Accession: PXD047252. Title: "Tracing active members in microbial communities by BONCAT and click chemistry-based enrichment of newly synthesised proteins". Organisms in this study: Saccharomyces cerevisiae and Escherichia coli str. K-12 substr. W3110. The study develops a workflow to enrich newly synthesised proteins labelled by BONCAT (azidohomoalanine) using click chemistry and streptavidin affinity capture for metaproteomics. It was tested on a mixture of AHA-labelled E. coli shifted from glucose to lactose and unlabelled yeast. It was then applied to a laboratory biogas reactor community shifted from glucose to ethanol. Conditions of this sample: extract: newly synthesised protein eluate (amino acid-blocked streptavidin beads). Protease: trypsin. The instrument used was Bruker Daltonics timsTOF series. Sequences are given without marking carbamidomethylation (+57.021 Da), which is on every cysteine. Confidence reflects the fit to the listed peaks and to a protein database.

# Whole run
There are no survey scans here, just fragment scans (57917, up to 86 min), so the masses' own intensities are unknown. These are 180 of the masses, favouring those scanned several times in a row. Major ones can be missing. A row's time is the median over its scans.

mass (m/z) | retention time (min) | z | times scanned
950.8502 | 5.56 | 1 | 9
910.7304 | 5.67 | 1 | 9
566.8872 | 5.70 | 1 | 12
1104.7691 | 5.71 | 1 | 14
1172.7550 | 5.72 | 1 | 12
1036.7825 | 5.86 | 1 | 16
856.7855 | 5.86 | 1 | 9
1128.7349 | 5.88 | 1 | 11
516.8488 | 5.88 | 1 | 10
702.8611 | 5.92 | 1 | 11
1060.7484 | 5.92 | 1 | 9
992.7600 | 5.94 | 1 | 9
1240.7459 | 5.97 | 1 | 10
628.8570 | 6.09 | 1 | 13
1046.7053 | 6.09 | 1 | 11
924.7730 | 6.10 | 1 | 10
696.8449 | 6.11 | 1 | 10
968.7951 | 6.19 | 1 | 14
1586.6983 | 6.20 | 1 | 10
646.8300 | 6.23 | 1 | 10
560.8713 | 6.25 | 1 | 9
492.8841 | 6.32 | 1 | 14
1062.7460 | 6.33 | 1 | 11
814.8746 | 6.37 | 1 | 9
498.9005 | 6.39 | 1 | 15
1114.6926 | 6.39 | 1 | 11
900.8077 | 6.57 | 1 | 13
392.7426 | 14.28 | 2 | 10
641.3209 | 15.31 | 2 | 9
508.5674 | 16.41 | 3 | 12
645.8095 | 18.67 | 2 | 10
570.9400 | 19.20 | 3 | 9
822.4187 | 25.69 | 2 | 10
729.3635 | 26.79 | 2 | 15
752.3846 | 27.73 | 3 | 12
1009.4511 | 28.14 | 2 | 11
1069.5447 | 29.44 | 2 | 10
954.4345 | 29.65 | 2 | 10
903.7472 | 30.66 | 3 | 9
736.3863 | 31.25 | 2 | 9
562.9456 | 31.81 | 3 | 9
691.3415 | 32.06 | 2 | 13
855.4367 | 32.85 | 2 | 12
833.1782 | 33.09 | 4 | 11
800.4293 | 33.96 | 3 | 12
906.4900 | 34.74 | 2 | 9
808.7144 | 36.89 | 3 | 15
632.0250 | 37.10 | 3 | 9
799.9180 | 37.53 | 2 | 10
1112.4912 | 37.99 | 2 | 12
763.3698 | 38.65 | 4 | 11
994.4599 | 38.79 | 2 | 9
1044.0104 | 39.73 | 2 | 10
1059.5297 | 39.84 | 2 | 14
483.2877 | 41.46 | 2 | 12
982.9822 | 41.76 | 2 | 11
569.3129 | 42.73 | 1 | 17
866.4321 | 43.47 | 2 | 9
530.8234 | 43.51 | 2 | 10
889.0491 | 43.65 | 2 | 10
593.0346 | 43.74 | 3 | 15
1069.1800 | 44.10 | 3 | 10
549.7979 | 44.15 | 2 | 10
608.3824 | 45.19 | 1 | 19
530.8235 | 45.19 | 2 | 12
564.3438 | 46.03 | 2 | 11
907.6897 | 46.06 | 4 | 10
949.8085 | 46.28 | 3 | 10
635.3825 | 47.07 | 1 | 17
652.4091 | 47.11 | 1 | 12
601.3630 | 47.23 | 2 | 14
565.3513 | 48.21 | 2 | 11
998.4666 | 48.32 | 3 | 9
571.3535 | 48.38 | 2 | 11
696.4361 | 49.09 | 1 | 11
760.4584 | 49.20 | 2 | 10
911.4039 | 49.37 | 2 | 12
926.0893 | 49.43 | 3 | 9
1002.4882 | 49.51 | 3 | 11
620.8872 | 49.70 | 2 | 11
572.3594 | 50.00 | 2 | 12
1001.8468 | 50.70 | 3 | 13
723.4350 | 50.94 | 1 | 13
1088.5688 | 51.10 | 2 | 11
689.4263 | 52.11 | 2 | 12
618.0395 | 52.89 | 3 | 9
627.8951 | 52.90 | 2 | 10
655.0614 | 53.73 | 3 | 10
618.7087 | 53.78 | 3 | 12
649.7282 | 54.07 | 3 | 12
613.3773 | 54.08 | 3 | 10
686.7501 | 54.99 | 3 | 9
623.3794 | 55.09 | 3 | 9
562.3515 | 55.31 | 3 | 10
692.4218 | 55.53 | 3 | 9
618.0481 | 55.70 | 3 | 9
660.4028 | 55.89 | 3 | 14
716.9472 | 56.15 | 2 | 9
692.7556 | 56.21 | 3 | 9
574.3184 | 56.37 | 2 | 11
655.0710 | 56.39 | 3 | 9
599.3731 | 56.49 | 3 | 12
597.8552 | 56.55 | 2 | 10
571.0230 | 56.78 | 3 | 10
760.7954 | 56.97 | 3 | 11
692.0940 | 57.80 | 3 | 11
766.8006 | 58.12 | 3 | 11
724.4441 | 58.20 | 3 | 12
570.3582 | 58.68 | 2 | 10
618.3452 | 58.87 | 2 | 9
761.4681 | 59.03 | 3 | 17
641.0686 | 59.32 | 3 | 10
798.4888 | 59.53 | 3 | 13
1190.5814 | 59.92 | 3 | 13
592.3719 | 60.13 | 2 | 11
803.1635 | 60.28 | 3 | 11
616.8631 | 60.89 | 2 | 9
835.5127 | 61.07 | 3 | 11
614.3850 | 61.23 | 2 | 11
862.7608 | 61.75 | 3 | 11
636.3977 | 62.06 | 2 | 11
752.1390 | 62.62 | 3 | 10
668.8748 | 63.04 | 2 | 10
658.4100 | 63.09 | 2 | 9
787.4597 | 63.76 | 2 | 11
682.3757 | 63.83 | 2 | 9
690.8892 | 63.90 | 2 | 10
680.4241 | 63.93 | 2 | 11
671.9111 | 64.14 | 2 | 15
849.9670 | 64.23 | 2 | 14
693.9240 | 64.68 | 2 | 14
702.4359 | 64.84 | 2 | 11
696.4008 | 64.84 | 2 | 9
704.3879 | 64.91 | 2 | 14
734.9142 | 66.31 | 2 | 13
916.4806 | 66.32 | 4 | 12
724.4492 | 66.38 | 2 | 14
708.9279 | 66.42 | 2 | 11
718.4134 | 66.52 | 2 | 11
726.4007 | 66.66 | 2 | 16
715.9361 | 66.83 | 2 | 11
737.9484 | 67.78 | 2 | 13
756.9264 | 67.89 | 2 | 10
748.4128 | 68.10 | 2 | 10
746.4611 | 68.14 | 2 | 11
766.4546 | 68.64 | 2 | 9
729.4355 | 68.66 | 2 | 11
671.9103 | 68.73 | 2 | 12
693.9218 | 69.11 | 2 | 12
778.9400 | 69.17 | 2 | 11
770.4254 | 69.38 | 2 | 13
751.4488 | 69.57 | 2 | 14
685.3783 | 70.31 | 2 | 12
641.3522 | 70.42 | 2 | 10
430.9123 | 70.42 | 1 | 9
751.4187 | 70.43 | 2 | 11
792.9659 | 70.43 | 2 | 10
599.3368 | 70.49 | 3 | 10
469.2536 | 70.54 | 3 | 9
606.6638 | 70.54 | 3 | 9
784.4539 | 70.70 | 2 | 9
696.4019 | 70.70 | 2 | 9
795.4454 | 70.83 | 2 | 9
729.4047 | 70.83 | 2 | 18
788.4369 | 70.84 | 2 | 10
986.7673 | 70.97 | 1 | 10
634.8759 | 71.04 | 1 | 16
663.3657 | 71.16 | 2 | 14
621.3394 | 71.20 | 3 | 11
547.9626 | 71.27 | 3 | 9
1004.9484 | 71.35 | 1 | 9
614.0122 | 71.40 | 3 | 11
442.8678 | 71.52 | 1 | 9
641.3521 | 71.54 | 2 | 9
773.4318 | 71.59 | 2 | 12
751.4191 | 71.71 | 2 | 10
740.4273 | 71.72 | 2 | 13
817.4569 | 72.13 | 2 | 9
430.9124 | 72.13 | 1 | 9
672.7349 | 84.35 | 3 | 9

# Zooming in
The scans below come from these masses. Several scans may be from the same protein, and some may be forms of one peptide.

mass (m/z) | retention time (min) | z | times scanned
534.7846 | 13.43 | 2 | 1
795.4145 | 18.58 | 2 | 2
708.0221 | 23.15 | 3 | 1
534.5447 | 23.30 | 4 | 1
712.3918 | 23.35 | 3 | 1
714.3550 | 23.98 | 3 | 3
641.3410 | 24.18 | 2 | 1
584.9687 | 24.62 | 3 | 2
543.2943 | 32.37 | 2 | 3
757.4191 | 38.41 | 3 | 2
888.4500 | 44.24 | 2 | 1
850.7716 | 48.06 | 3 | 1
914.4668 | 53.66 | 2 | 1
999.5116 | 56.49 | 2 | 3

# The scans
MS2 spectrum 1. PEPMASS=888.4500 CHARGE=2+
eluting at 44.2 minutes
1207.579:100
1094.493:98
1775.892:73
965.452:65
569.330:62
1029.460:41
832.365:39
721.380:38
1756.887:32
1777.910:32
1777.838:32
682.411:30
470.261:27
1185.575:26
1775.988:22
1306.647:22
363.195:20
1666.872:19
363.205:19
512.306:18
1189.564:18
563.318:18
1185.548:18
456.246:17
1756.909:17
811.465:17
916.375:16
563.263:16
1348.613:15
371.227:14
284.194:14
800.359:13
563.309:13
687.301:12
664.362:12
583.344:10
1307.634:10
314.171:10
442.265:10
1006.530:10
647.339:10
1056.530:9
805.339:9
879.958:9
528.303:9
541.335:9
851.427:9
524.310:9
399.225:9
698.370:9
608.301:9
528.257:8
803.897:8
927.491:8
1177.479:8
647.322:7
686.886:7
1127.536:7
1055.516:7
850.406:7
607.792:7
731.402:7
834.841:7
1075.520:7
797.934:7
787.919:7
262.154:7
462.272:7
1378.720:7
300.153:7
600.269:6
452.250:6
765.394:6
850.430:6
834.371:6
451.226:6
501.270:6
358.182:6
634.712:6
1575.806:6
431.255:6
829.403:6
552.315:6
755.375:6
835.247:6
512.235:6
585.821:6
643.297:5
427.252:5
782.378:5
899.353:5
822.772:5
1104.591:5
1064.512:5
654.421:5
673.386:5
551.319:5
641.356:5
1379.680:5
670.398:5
Matched peaks:
mz,ion
262.154,y2
363.195,y3
462.272,y4
563.318,y5
664.362,y6
721.380,y7
850.430,y8
965.452,y9
1094.493,y10
1207.579,y11
1306.647,y12
284.194,b3
399.225,b4
470.261,b5
569.330,b6
682.411,b7
811.465,b8
1055.516,b10
647.339,y6-NH3
1189.564,y11-H2O
851.427,y16-NH3^2
452.250,b5-H2O
551.319,b6-H2O
371.227,a4
442.265,a5
541.335,a6
654.421,a7
879.958,parent-NH3^2
1775.892,parent
300.153,LDA internal
Sequences that fit:
- GILDAVLEDEGTTVTSR (confidence 99%)

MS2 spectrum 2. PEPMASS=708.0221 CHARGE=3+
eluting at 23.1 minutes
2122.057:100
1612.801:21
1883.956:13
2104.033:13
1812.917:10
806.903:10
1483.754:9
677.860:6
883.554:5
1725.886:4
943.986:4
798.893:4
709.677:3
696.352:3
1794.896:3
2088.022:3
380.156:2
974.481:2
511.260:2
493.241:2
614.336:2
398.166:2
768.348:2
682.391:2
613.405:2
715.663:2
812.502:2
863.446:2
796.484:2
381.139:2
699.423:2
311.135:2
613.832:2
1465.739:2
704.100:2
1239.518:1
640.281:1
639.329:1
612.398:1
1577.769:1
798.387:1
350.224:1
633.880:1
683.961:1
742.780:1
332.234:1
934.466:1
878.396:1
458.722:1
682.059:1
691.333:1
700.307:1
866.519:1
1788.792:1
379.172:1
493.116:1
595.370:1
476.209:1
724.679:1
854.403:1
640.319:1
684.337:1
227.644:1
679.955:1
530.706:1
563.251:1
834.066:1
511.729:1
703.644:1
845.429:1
Matched peaks: no assignments
Sequences that fit: no peptide assigned

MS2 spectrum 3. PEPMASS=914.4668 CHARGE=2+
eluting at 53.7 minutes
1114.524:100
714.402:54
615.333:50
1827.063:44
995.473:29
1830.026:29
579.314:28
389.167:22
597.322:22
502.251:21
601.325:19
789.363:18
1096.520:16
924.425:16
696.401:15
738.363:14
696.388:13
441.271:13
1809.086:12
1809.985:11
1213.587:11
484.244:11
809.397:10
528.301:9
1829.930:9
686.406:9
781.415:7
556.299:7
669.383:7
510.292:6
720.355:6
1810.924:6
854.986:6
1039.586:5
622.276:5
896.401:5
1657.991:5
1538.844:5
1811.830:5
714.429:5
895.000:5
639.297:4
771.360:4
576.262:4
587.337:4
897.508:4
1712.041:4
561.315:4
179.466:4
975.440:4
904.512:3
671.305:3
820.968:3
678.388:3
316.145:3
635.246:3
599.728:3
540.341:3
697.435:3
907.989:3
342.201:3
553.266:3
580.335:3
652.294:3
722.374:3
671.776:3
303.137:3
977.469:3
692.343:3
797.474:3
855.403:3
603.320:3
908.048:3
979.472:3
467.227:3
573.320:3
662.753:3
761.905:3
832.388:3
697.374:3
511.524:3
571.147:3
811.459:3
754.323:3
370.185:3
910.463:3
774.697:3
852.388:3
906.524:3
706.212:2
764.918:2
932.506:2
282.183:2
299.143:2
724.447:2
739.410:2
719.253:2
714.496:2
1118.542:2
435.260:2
Matched peaks:
mz,ion
789.363,y8
1114.524,y11
1213.587,y12
389.167,b4
502.251,b5
615.333,b6
714.402,b7
811.459,b8
771.360,y8-H2O
1096.520,y11-H2O
484.244,b5-H2O
597.322,b6-H2O
696.388,b7-H2O
587.337,a6
686.406,a7
342.201,DIL internal
441.271,VDIL internal
639.297,PDLPES internal
Sequences that fit:
- SSVDILVPDLPESVADAT (confidence 90%)

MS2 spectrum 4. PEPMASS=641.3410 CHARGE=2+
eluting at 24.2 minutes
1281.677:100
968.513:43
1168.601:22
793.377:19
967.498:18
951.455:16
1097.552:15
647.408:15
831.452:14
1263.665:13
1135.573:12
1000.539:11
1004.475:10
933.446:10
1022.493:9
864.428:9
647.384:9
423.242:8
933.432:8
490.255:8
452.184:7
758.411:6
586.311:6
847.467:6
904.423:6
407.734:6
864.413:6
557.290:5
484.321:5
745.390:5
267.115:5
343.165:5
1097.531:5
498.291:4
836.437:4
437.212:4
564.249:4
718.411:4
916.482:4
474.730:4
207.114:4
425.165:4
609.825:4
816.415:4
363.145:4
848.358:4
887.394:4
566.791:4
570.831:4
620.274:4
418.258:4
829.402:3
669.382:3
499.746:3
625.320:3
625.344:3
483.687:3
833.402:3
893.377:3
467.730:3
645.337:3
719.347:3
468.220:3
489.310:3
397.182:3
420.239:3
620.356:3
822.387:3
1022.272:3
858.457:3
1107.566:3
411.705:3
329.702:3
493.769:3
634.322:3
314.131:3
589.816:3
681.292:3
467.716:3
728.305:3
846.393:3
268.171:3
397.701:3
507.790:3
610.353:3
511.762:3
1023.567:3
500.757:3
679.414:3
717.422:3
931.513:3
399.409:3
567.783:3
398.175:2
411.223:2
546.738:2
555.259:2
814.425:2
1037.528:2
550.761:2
Matched peaks:
mz,ion
418.258,y4
489.310,y5
717.422,y7
831.452,y8
968.513,y9
1097.552,y10
1168.601,y11
793.377,b7
864.428,b8
951.455,b9
1022.493,b10
1135.573,b11
586.311,y6-H2O
814.425,y8-NH3
933.446,b9-H2O
467.716,b9-NH3^2
1004.475,b10-H2O
1281.677,parent
468.220,b9-NH3^2+i
Sequences that fit:
- LAEHNLDASAIK (confidence 99%)

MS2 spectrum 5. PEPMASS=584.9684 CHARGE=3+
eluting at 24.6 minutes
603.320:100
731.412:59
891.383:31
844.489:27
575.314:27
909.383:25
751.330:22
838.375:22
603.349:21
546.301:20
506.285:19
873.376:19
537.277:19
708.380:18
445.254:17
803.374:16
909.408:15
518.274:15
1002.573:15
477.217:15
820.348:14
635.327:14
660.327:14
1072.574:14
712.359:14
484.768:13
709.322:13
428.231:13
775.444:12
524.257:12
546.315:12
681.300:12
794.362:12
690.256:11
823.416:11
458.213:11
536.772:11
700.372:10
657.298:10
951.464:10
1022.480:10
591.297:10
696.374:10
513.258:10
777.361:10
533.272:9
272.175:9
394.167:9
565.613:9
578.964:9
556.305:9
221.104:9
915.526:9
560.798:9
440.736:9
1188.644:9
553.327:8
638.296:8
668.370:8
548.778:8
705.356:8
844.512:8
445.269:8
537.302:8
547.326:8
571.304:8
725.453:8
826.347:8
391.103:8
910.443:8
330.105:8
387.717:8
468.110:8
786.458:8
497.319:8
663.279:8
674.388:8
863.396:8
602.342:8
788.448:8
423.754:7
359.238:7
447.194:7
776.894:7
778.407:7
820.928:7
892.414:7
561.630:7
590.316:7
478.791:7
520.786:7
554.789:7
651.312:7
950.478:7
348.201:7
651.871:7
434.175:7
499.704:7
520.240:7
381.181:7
Matched peaks:
mz,ion
445.254,y5
546.301,y6
603.320,y7
731.412,y8
844.489,y9
915.526,y10
1002.573,y11
537.302,y12^2
1188.644,y13
708.380,y15^2
518.274,y16^3
751.330,b7
838.375,b8
909.408,b9
1022.480,b10
428.231,y5-NH3
434.175,b4-H2O
663.279,b6-NH3
820.348,b8-H2O
891.383,b9-H2O
578.964,parent-H2O^3
Sequences that fit:
- AEHNLDASAIKGTGVGGR (confidence 99%)

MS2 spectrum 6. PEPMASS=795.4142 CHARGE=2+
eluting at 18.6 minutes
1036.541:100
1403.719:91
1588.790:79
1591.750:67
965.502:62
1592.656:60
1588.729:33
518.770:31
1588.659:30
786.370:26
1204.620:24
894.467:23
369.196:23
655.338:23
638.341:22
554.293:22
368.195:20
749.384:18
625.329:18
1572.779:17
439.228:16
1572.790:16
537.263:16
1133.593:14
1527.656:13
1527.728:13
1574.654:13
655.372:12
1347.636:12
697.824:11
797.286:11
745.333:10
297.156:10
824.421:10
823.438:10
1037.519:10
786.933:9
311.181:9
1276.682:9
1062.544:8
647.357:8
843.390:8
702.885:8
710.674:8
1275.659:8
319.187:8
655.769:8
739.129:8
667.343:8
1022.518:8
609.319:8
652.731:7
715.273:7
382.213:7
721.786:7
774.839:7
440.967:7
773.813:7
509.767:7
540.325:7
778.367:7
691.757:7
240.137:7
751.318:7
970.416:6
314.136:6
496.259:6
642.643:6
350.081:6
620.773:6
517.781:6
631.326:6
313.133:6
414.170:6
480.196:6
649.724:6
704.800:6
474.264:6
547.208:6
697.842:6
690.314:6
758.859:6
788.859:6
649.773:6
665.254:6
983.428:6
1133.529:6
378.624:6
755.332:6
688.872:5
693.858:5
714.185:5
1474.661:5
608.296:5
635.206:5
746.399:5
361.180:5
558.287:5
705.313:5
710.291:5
Matched peaks:
mz,ion
554.293,y6
625.329,y7
240.137,b3
655.338,b7
823.438,b9
894.467,b10
965.502,b11
1036.541,b12
518.770,b12^2
1133.593,b13
1204.620,b14
1275.659,b15
638.341,b15^2
1403.719,b16
297.156,y3-H2O
368.195,y4-H2O
537.263,y6-NH3
608.296,y7-NH3
667.343,y15-NH3^2
439.228,b10-NH3^2
509.767,b12-H2O^2
558.287,b13-H2O^2
693.858,b16-NH3^2
Sequences that fit:
- APAKESAPAAAAPAAQPA (confidence 99%)

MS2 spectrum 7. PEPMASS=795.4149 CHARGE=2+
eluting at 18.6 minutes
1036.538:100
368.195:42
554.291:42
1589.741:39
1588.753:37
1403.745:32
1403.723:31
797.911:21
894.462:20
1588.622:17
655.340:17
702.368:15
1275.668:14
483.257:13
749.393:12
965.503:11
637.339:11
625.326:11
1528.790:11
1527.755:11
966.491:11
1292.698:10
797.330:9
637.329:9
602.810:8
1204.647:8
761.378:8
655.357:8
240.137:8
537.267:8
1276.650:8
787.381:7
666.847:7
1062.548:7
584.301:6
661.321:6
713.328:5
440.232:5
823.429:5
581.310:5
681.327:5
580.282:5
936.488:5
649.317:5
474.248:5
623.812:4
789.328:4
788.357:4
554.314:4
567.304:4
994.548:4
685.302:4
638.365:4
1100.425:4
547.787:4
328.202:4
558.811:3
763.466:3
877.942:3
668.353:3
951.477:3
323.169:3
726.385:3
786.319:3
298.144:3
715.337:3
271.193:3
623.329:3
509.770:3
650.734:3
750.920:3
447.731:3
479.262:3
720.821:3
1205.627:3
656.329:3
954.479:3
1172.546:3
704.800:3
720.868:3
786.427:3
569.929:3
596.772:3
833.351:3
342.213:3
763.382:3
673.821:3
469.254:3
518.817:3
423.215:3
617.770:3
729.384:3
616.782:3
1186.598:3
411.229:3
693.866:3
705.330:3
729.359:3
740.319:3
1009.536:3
The same precursor as scan 6 and at about the same time. The peaks in common include that scan's b10, b11, b12, b14, b15, b16, y6 and y7.
Matched peaks:
mz,ion
554.291,y6
625.326,y7
240.137,b3
584.301,b6
655.340,b7
823.429,b9
894.462,b10
447.731,b10^2
965.503,b11
483.257,b11^2
1036.538,b12
567.304,b13^2
1204.647,b14
602.810,b14^2
1275.668,b15
1403.723,b16
702.368,b16^2
298.144,y3-NH3
537.267,y6-NH3
666.847,y15-H2O^2
479.262,b5-H2O
637.329,b7-H2O
474.248,b11-H2O^2
509.770,b12-H2O^2
Sequences that fit:
- APAKESAPAAAAPAAQPA (confidence 99%)

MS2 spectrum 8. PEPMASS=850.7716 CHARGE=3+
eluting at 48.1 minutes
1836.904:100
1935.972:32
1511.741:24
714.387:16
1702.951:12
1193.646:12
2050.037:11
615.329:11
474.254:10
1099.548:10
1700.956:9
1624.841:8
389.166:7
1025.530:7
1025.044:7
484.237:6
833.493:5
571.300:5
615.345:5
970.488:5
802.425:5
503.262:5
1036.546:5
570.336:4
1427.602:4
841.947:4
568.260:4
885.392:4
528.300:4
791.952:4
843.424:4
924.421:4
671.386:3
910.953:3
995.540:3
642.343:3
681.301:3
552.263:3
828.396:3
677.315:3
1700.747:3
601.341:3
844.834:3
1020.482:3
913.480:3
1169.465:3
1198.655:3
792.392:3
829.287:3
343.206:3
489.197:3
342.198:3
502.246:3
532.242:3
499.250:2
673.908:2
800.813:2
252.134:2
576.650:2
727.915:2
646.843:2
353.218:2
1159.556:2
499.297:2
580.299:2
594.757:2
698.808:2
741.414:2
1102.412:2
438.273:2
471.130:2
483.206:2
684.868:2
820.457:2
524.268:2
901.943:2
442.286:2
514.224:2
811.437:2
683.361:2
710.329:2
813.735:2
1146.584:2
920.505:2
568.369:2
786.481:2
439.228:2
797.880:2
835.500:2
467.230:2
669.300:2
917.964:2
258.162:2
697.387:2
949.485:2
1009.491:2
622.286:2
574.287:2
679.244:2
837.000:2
Relative to scan 3, this peptide measures about 722.37 Da heavier. Recurring here: that scan's b4, b5 and b6. Shifted by that mass: scan 3's y8 to 1511.741 (y14 here), y11 to 1836.904 (y17 here), y12 to 1935.972 (y18 here).
Matched peaks:
mz,ion
571.300,y4
642.343,y5
741.414,y6
913.480,y8
1099.548,y10
1511.741,y14
1624.841,y15
1836.904,y17
1935.972,y18
1025.044,y19^2
389.166,b4
502.246,b5
615.329,b6
484.237,b5-H2O
474.254,a5
342.198,DIL internal
552.263,PDLPE internal
Sequences that fit:
- SSVDILVPDLPESVADATVATWHK (confidence 90%)

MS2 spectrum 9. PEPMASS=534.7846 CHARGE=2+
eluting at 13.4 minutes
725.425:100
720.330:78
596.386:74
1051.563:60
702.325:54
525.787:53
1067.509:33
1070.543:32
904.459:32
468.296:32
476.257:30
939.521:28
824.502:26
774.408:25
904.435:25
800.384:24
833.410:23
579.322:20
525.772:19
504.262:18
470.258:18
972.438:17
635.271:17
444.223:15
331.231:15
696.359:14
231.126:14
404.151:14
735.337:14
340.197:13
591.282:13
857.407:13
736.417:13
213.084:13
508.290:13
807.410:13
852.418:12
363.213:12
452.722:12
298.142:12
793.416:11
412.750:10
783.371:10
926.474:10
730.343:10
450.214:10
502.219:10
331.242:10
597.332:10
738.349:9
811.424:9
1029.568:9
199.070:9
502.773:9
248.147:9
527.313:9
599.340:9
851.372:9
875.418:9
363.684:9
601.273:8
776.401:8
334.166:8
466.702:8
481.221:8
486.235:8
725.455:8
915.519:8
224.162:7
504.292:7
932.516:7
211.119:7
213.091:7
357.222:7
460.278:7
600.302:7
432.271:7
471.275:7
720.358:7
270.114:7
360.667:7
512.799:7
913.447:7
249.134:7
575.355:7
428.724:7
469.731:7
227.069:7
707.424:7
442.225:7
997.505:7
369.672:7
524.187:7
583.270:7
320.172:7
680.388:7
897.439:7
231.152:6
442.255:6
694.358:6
Matched peaks:
mz,ion
331.231,y3
468.296,y4
596.386,y5
725.425,y6
363.213,y6^2
824.502,y7
412.750,y7^2
939.521,y8
470.258,y8^2
601.273,b5
738.349,b6
369.672,b6^2
707.424,y6-H2O
227.069,b2-H2O
583.270,b5-H2O
720.330,b6-H2O
360.667,b6-H2O^2
833.410,b7-H2O
904.459,b8-H2O
452.722,b8-H2O^2
525.787,parent-H2O^2
Sequences that fit:
- EDVEKHLAK (confidence 99%)

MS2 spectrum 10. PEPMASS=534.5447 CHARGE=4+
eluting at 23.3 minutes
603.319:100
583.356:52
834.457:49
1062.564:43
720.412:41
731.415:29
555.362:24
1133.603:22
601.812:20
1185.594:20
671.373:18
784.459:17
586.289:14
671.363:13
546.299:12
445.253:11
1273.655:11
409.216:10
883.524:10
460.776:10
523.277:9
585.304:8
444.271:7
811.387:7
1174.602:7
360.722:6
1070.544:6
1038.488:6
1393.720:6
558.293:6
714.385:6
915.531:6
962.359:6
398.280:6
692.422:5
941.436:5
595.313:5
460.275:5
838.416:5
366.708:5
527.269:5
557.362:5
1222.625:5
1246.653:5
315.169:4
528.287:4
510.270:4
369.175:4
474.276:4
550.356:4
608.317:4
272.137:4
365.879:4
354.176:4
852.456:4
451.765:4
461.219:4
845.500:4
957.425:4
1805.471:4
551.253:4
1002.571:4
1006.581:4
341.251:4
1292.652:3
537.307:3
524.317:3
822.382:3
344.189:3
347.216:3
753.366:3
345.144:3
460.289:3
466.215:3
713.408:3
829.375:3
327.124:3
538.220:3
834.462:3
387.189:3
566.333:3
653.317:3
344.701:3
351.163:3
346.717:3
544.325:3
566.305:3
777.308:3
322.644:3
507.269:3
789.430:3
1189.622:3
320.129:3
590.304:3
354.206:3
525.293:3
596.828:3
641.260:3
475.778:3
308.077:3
Against scan 5, the neutral mass is about 382.27 Da heavier. Recurring here: that scan's y5, y6, y7, y8, y10, y11 and y12^2. Moved by the same mass: scan 5's b7 to 1133.603 (b10 here).
Matched peaks:
mz,ion
445.253,y5
546.299,y6
603.319,y7
731.415,y8
915.531,y10
1002.571,y11
537.307,y12^2
583.356,b5
720.412,b6
834.457,b7
474.276,b8^2
1062.564,b9
1133.603,b10
272.137,y3-NH3
528.287,y6-H2O
585.304,y7-H2O
586.289,y7-NH3
713.408,y8-H2O
714.385,y8-NH3
566.333,b5-NH3
409.216,b7-NH3^2
523.277,b9-NH3^2
558.293,b10-H2O^2
601.812,b11-H2O^2
1273.655,b12-H2O
555.362,a5
692.422,a6
387.189,LDAS internal
Sequences that fit:
- RLLAEHNLDASAIKGTGVGGR (confidence 99%)

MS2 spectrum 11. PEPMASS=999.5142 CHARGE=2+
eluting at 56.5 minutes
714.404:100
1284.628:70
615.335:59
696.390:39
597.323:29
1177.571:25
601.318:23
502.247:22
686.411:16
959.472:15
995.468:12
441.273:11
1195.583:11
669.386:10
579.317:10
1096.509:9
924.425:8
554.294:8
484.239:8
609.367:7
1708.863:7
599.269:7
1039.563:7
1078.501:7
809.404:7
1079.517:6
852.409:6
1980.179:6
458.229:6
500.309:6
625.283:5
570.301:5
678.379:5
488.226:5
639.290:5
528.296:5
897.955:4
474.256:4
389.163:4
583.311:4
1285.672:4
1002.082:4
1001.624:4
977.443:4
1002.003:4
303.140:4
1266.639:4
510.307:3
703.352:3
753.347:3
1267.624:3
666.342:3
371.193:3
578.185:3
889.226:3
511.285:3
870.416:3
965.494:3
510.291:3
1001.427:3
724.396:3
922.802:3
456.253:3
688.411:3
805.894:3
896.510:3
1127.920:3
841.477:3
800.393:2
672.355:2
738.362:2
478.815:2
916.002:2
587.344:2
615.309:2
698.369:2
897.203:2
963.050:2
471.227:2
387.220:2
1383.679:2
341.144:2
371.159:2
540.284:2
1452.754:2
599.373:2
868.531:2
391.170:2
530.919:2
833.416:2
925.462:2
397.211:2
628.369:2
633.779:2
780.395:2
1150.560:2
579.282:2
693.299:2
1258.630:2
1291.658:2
Relative to scan 3, this peptide measures about 170.09 Da heavier. Shared peaks include that scan's b4, b5, b6 and b7. Shifted by that mass: that scan's y8 to 959.472 (y10 here), y11 to 1284.628 (y13 here), y12 to 1383.679 (y14 here).
Matched peaks:
mz,ion
959.472,y10
1284.628,y13
1383.679,y14
389.163,b4
502.247,b5
615.335,b6
714.404,b7
1039.563,b10
1708.863,b17
458.229,y5-H2O
1266.639,y13-H2O
371.159,b4-H2O
484.239,b5-H2O
597.323,b6-H2O
696.390,b7-H2O
474.256,a5
686.411,a7
441.273,VDIL internal
599.269,PESVAD internal
Sequences that fit:
- SSVDILVPDLPESVADATVA (confidence 90%)

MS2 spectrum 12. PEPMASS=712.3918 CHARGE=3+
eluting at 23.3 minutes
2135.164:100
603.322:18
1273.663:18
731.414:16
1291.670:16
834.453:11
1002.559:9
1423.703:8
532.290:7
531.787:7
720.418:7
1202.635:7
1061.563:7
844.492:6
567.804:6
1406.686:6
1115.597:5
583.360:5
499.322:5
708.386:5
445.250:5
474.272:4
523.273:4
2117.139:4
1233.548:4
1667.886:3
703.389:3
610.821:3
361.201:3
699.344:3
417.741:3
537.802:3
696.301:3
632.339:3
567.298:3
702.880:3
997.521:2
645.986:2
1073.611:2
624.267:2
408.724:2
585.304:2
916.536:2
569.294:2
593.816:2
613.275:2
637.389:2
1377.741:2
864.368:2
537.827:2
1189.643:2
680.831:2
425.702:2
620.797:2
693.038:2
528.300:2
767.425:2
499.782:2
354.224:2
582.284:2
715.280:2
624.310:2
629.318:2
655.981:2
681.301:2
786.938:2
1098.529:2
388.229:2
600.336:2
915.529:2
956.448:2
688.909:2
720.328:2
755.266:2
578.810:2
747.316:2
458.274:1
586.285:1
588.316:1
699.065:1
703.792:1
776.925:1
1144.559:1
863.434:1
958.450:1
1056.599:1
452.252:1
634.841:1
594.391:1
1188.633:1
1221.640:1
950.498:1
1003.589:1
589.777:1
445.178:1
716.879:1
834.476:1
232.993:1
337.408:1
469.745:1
The same neutral mass as scan 10, at another charge and at about the same time. Recurring here: scan 10's b6, b7, b8^2, y5, y7, y8, y10 and y11.
Matched peaks:
mz,ion
388.229,y4
445.250,y5
603.322,y7
731.414,y8
844.492,y9
915.529,y10
458.274,y10^2
1002.559,y11
1073.611,y12
1188.633,y13
708.386,y15^2
776.925,y16^2
583.360,b5
720.418,b6
834.453,b7
474.272,b8^2
531.787,b9^2
567.298,b10^2
610.821,b11^2
1291.670,b12
702.880,b13^2
585.304,y7-H2O
586.285,y7-NH3
1056.599,y12-NH3
528.300,y12-H2O^2
703.389,b6-NH3
408.724,b7-H2O^2
523.273,b9-NH3^2
1115.597,b10-H2O
1202.635,b11-H2O
1273.663,b12-H2O
786.938,b15-NH3^2
2135.164,parent
532.290,b9^2+i
Sequences that fit:
- RLLAEHNLDASAIKGTGVGGR (confidence 99%)

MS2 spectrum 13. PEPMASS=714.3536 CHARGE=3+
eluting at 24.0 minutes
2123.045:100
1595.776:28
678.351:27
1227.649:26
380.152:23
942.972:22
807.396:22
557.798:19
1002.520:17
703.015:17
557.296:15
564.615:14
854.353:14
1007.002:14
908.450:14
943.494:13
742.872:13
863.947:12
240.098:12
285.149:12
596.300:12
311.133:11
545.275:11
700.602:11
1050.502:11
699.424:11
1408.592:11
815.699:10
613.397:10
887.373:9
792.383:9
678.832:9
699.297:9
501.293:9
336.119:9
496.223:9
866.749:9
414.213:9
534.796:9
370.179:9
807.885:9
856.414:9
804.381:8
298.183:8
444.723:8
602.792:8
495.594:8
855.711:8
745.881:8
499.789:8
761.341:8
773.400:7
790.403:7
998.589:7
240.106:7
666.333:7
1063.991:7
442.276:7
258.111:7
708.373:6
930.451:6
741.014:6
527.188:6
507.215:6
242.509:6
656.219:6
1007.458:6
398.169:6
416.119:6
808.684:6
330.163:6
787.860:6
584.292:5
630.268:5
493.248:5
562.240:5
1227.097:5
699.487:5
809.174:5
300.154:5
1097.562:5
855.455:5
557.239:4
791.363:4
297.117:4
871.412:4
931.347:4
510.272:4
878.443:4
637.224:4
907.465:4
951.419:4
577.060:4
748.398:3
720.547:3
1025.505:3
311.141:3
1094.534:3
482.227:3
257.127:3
Matched peaks:
mz,ion
699.424,y6
442.276,y8^2
998.589,y9
499.789,y9^2
557.296,y10^2
1227.649,y11
678.351,y12^2
742.872,y13^2
807.396,y14^2
863.947,y15^2
907.465,y16^2
942.972,y17^2
1007.002,y18^2
257.127,b2
298.183,y5-NH3^2
1595.776,y14-H2O
240.098,b2-NH3
311.133,b3-NH3
398.169,b4-NH3
510.272,b5-H2O
300.154,DAL internal
330.163,SLE internal
557.798,y10^2+i
Sequences that fit:
- QQASLEEQNN[Deamidated]DALSPAIRR (confidence 90%)
- QQASLEEQN[Deamidated]NDALSPAIRR (confidence 10%)
These differ only in where the modification sits.

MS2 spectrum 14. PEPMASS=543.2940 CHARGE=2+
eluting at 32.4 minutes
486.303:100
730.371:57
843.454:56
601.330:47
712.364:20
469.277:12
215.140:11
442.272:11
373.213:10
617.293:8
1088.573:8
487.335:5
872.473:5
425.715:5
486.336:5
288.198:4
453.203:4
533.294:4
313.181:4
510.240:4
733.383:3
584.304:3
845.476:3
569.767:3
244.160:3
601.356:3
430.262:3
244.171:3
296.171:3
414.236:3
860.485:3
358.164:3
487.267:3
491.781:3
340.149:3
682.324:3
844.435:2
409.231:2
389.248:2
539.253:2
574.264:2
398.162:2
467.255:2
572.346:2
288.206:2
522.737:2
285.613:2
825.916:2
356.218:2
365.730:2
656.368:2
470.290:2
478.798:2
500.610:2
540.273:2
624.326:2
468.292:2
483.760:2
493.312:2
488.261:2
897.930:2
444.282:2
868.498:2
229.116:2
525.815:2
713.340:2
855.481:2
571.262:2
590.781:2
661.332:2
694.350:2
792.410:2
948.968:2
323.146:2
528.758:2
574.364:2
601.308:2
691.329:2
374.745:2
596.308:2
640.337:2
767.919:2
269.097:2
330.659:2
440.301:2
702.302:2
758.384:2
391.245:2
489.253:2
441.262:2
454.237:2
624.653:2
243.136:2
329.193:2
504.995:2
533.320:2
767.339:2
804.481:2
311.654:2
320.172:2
Matched peaks:
mz,ion
288.206,y2
389.248,y3
486.303,y4
601.330,y5
730.371,y6
843.454,y7
243.136,b2
356.218,b3
468.292,y4-H2O
469.277,y4-NH3
584.304,y5-NH3
712.364,y6-H2O
713.340,y6-NH3
467.255,b4-H2O
215.140,a2
Sequences that fit:
- ELLEDPTRL (confidence 99%)

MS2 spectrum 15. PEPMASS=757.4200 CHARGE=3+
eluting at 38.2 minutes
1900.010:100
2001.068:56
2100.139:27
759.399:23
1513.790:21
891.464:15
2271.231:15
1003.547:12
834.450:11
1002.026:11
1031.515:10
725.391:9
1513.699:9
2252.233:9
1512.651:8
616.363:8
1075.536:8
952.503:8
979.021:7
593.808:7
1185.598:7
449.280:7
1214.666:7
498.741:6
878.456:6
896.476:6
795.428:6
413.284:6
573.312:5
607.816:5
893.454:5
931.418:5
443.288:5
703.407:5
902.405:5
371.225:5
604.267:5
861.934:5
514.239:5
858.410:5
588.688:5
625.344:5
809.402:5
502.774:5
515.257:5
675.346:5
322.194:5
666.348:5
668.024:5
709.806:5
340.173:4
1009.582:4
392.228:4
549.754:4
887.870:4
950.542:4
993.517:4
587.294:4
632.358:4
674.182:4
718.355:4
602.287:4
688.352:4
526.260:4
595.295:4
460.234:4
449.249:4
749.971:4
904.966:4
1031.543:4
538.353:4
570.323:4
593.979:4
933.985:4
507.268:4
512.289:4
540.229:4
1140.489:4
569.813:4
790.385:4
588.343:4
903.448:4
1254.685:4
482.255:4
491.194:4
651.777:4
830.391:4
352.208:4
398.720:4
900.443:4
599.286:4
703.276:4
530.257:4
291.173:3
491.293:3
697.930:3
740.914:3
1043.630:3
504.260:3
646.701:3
Matched peaks:
mz,ion
632.358,y5
703.407,y6
352.208,y6^2
834.450,y7
891.464,y8
502.774,y9^2
1900.010,y17
2001.068,y18
2100.139,y19
371.225,b4
933.985,b18^2
625.344,b12-NH3^2
Sequences that fit:
- GLVTPVLRDVDTLGMADIEKK (confidence 90%)

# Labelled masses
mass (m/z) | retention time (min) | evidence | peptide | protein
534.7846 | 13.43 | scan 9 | EDVEKHLAK | sucB
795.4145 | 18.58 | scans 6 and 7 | APAKESAPAAAAPAAQPA | sucB
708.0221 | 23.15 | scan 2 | unassigned | -
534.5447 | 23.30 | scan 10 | RLLAEHNLDASAIKGTGVGGR | sucB
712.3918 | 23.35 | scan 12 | RLLAEHNLDASAIKGTGVGGR | sucB
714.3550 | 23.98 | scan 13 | QQASLEEQNN[Deamidated]DALSPAIRR (site uncertain) | sucB
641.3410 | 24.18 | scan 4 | LAEHNLDASAIK | sucB
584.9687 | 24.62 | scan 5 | AEHNLDASAIKGTGVGGR | sucB
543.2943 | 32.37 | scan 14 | ELLEDPTRL | sucB
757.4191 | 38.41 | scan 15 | GLVTPVLRDVDTLGMADIEKK | sucB
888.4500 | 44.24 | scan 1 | GILDAVLEDEGTTVTSR | sucB
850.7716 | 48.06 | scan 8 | SSVDILVPDLPESVADATVATWHK | sucB
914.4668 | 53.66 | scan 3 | SSVDILVPDLPESVADAT | sucB
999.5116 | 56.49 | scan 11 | SSVDILVPDLPESVADATVA | sucB

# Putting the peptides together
- Scans 1, 3, 4, 5, 6, 7, 8, 9, 10, 11, 12, 13, 14 and 15: 12 peptides of Dihydrolipoyllysine-residue succinyltransferase component of 2-oxoglutarate dehydrogenase complex (sucB, P0AFG7). These scans cover residues 2-25, 55-71, 102-140, 144-170, 278-298 and 393-401 of its 405 residues.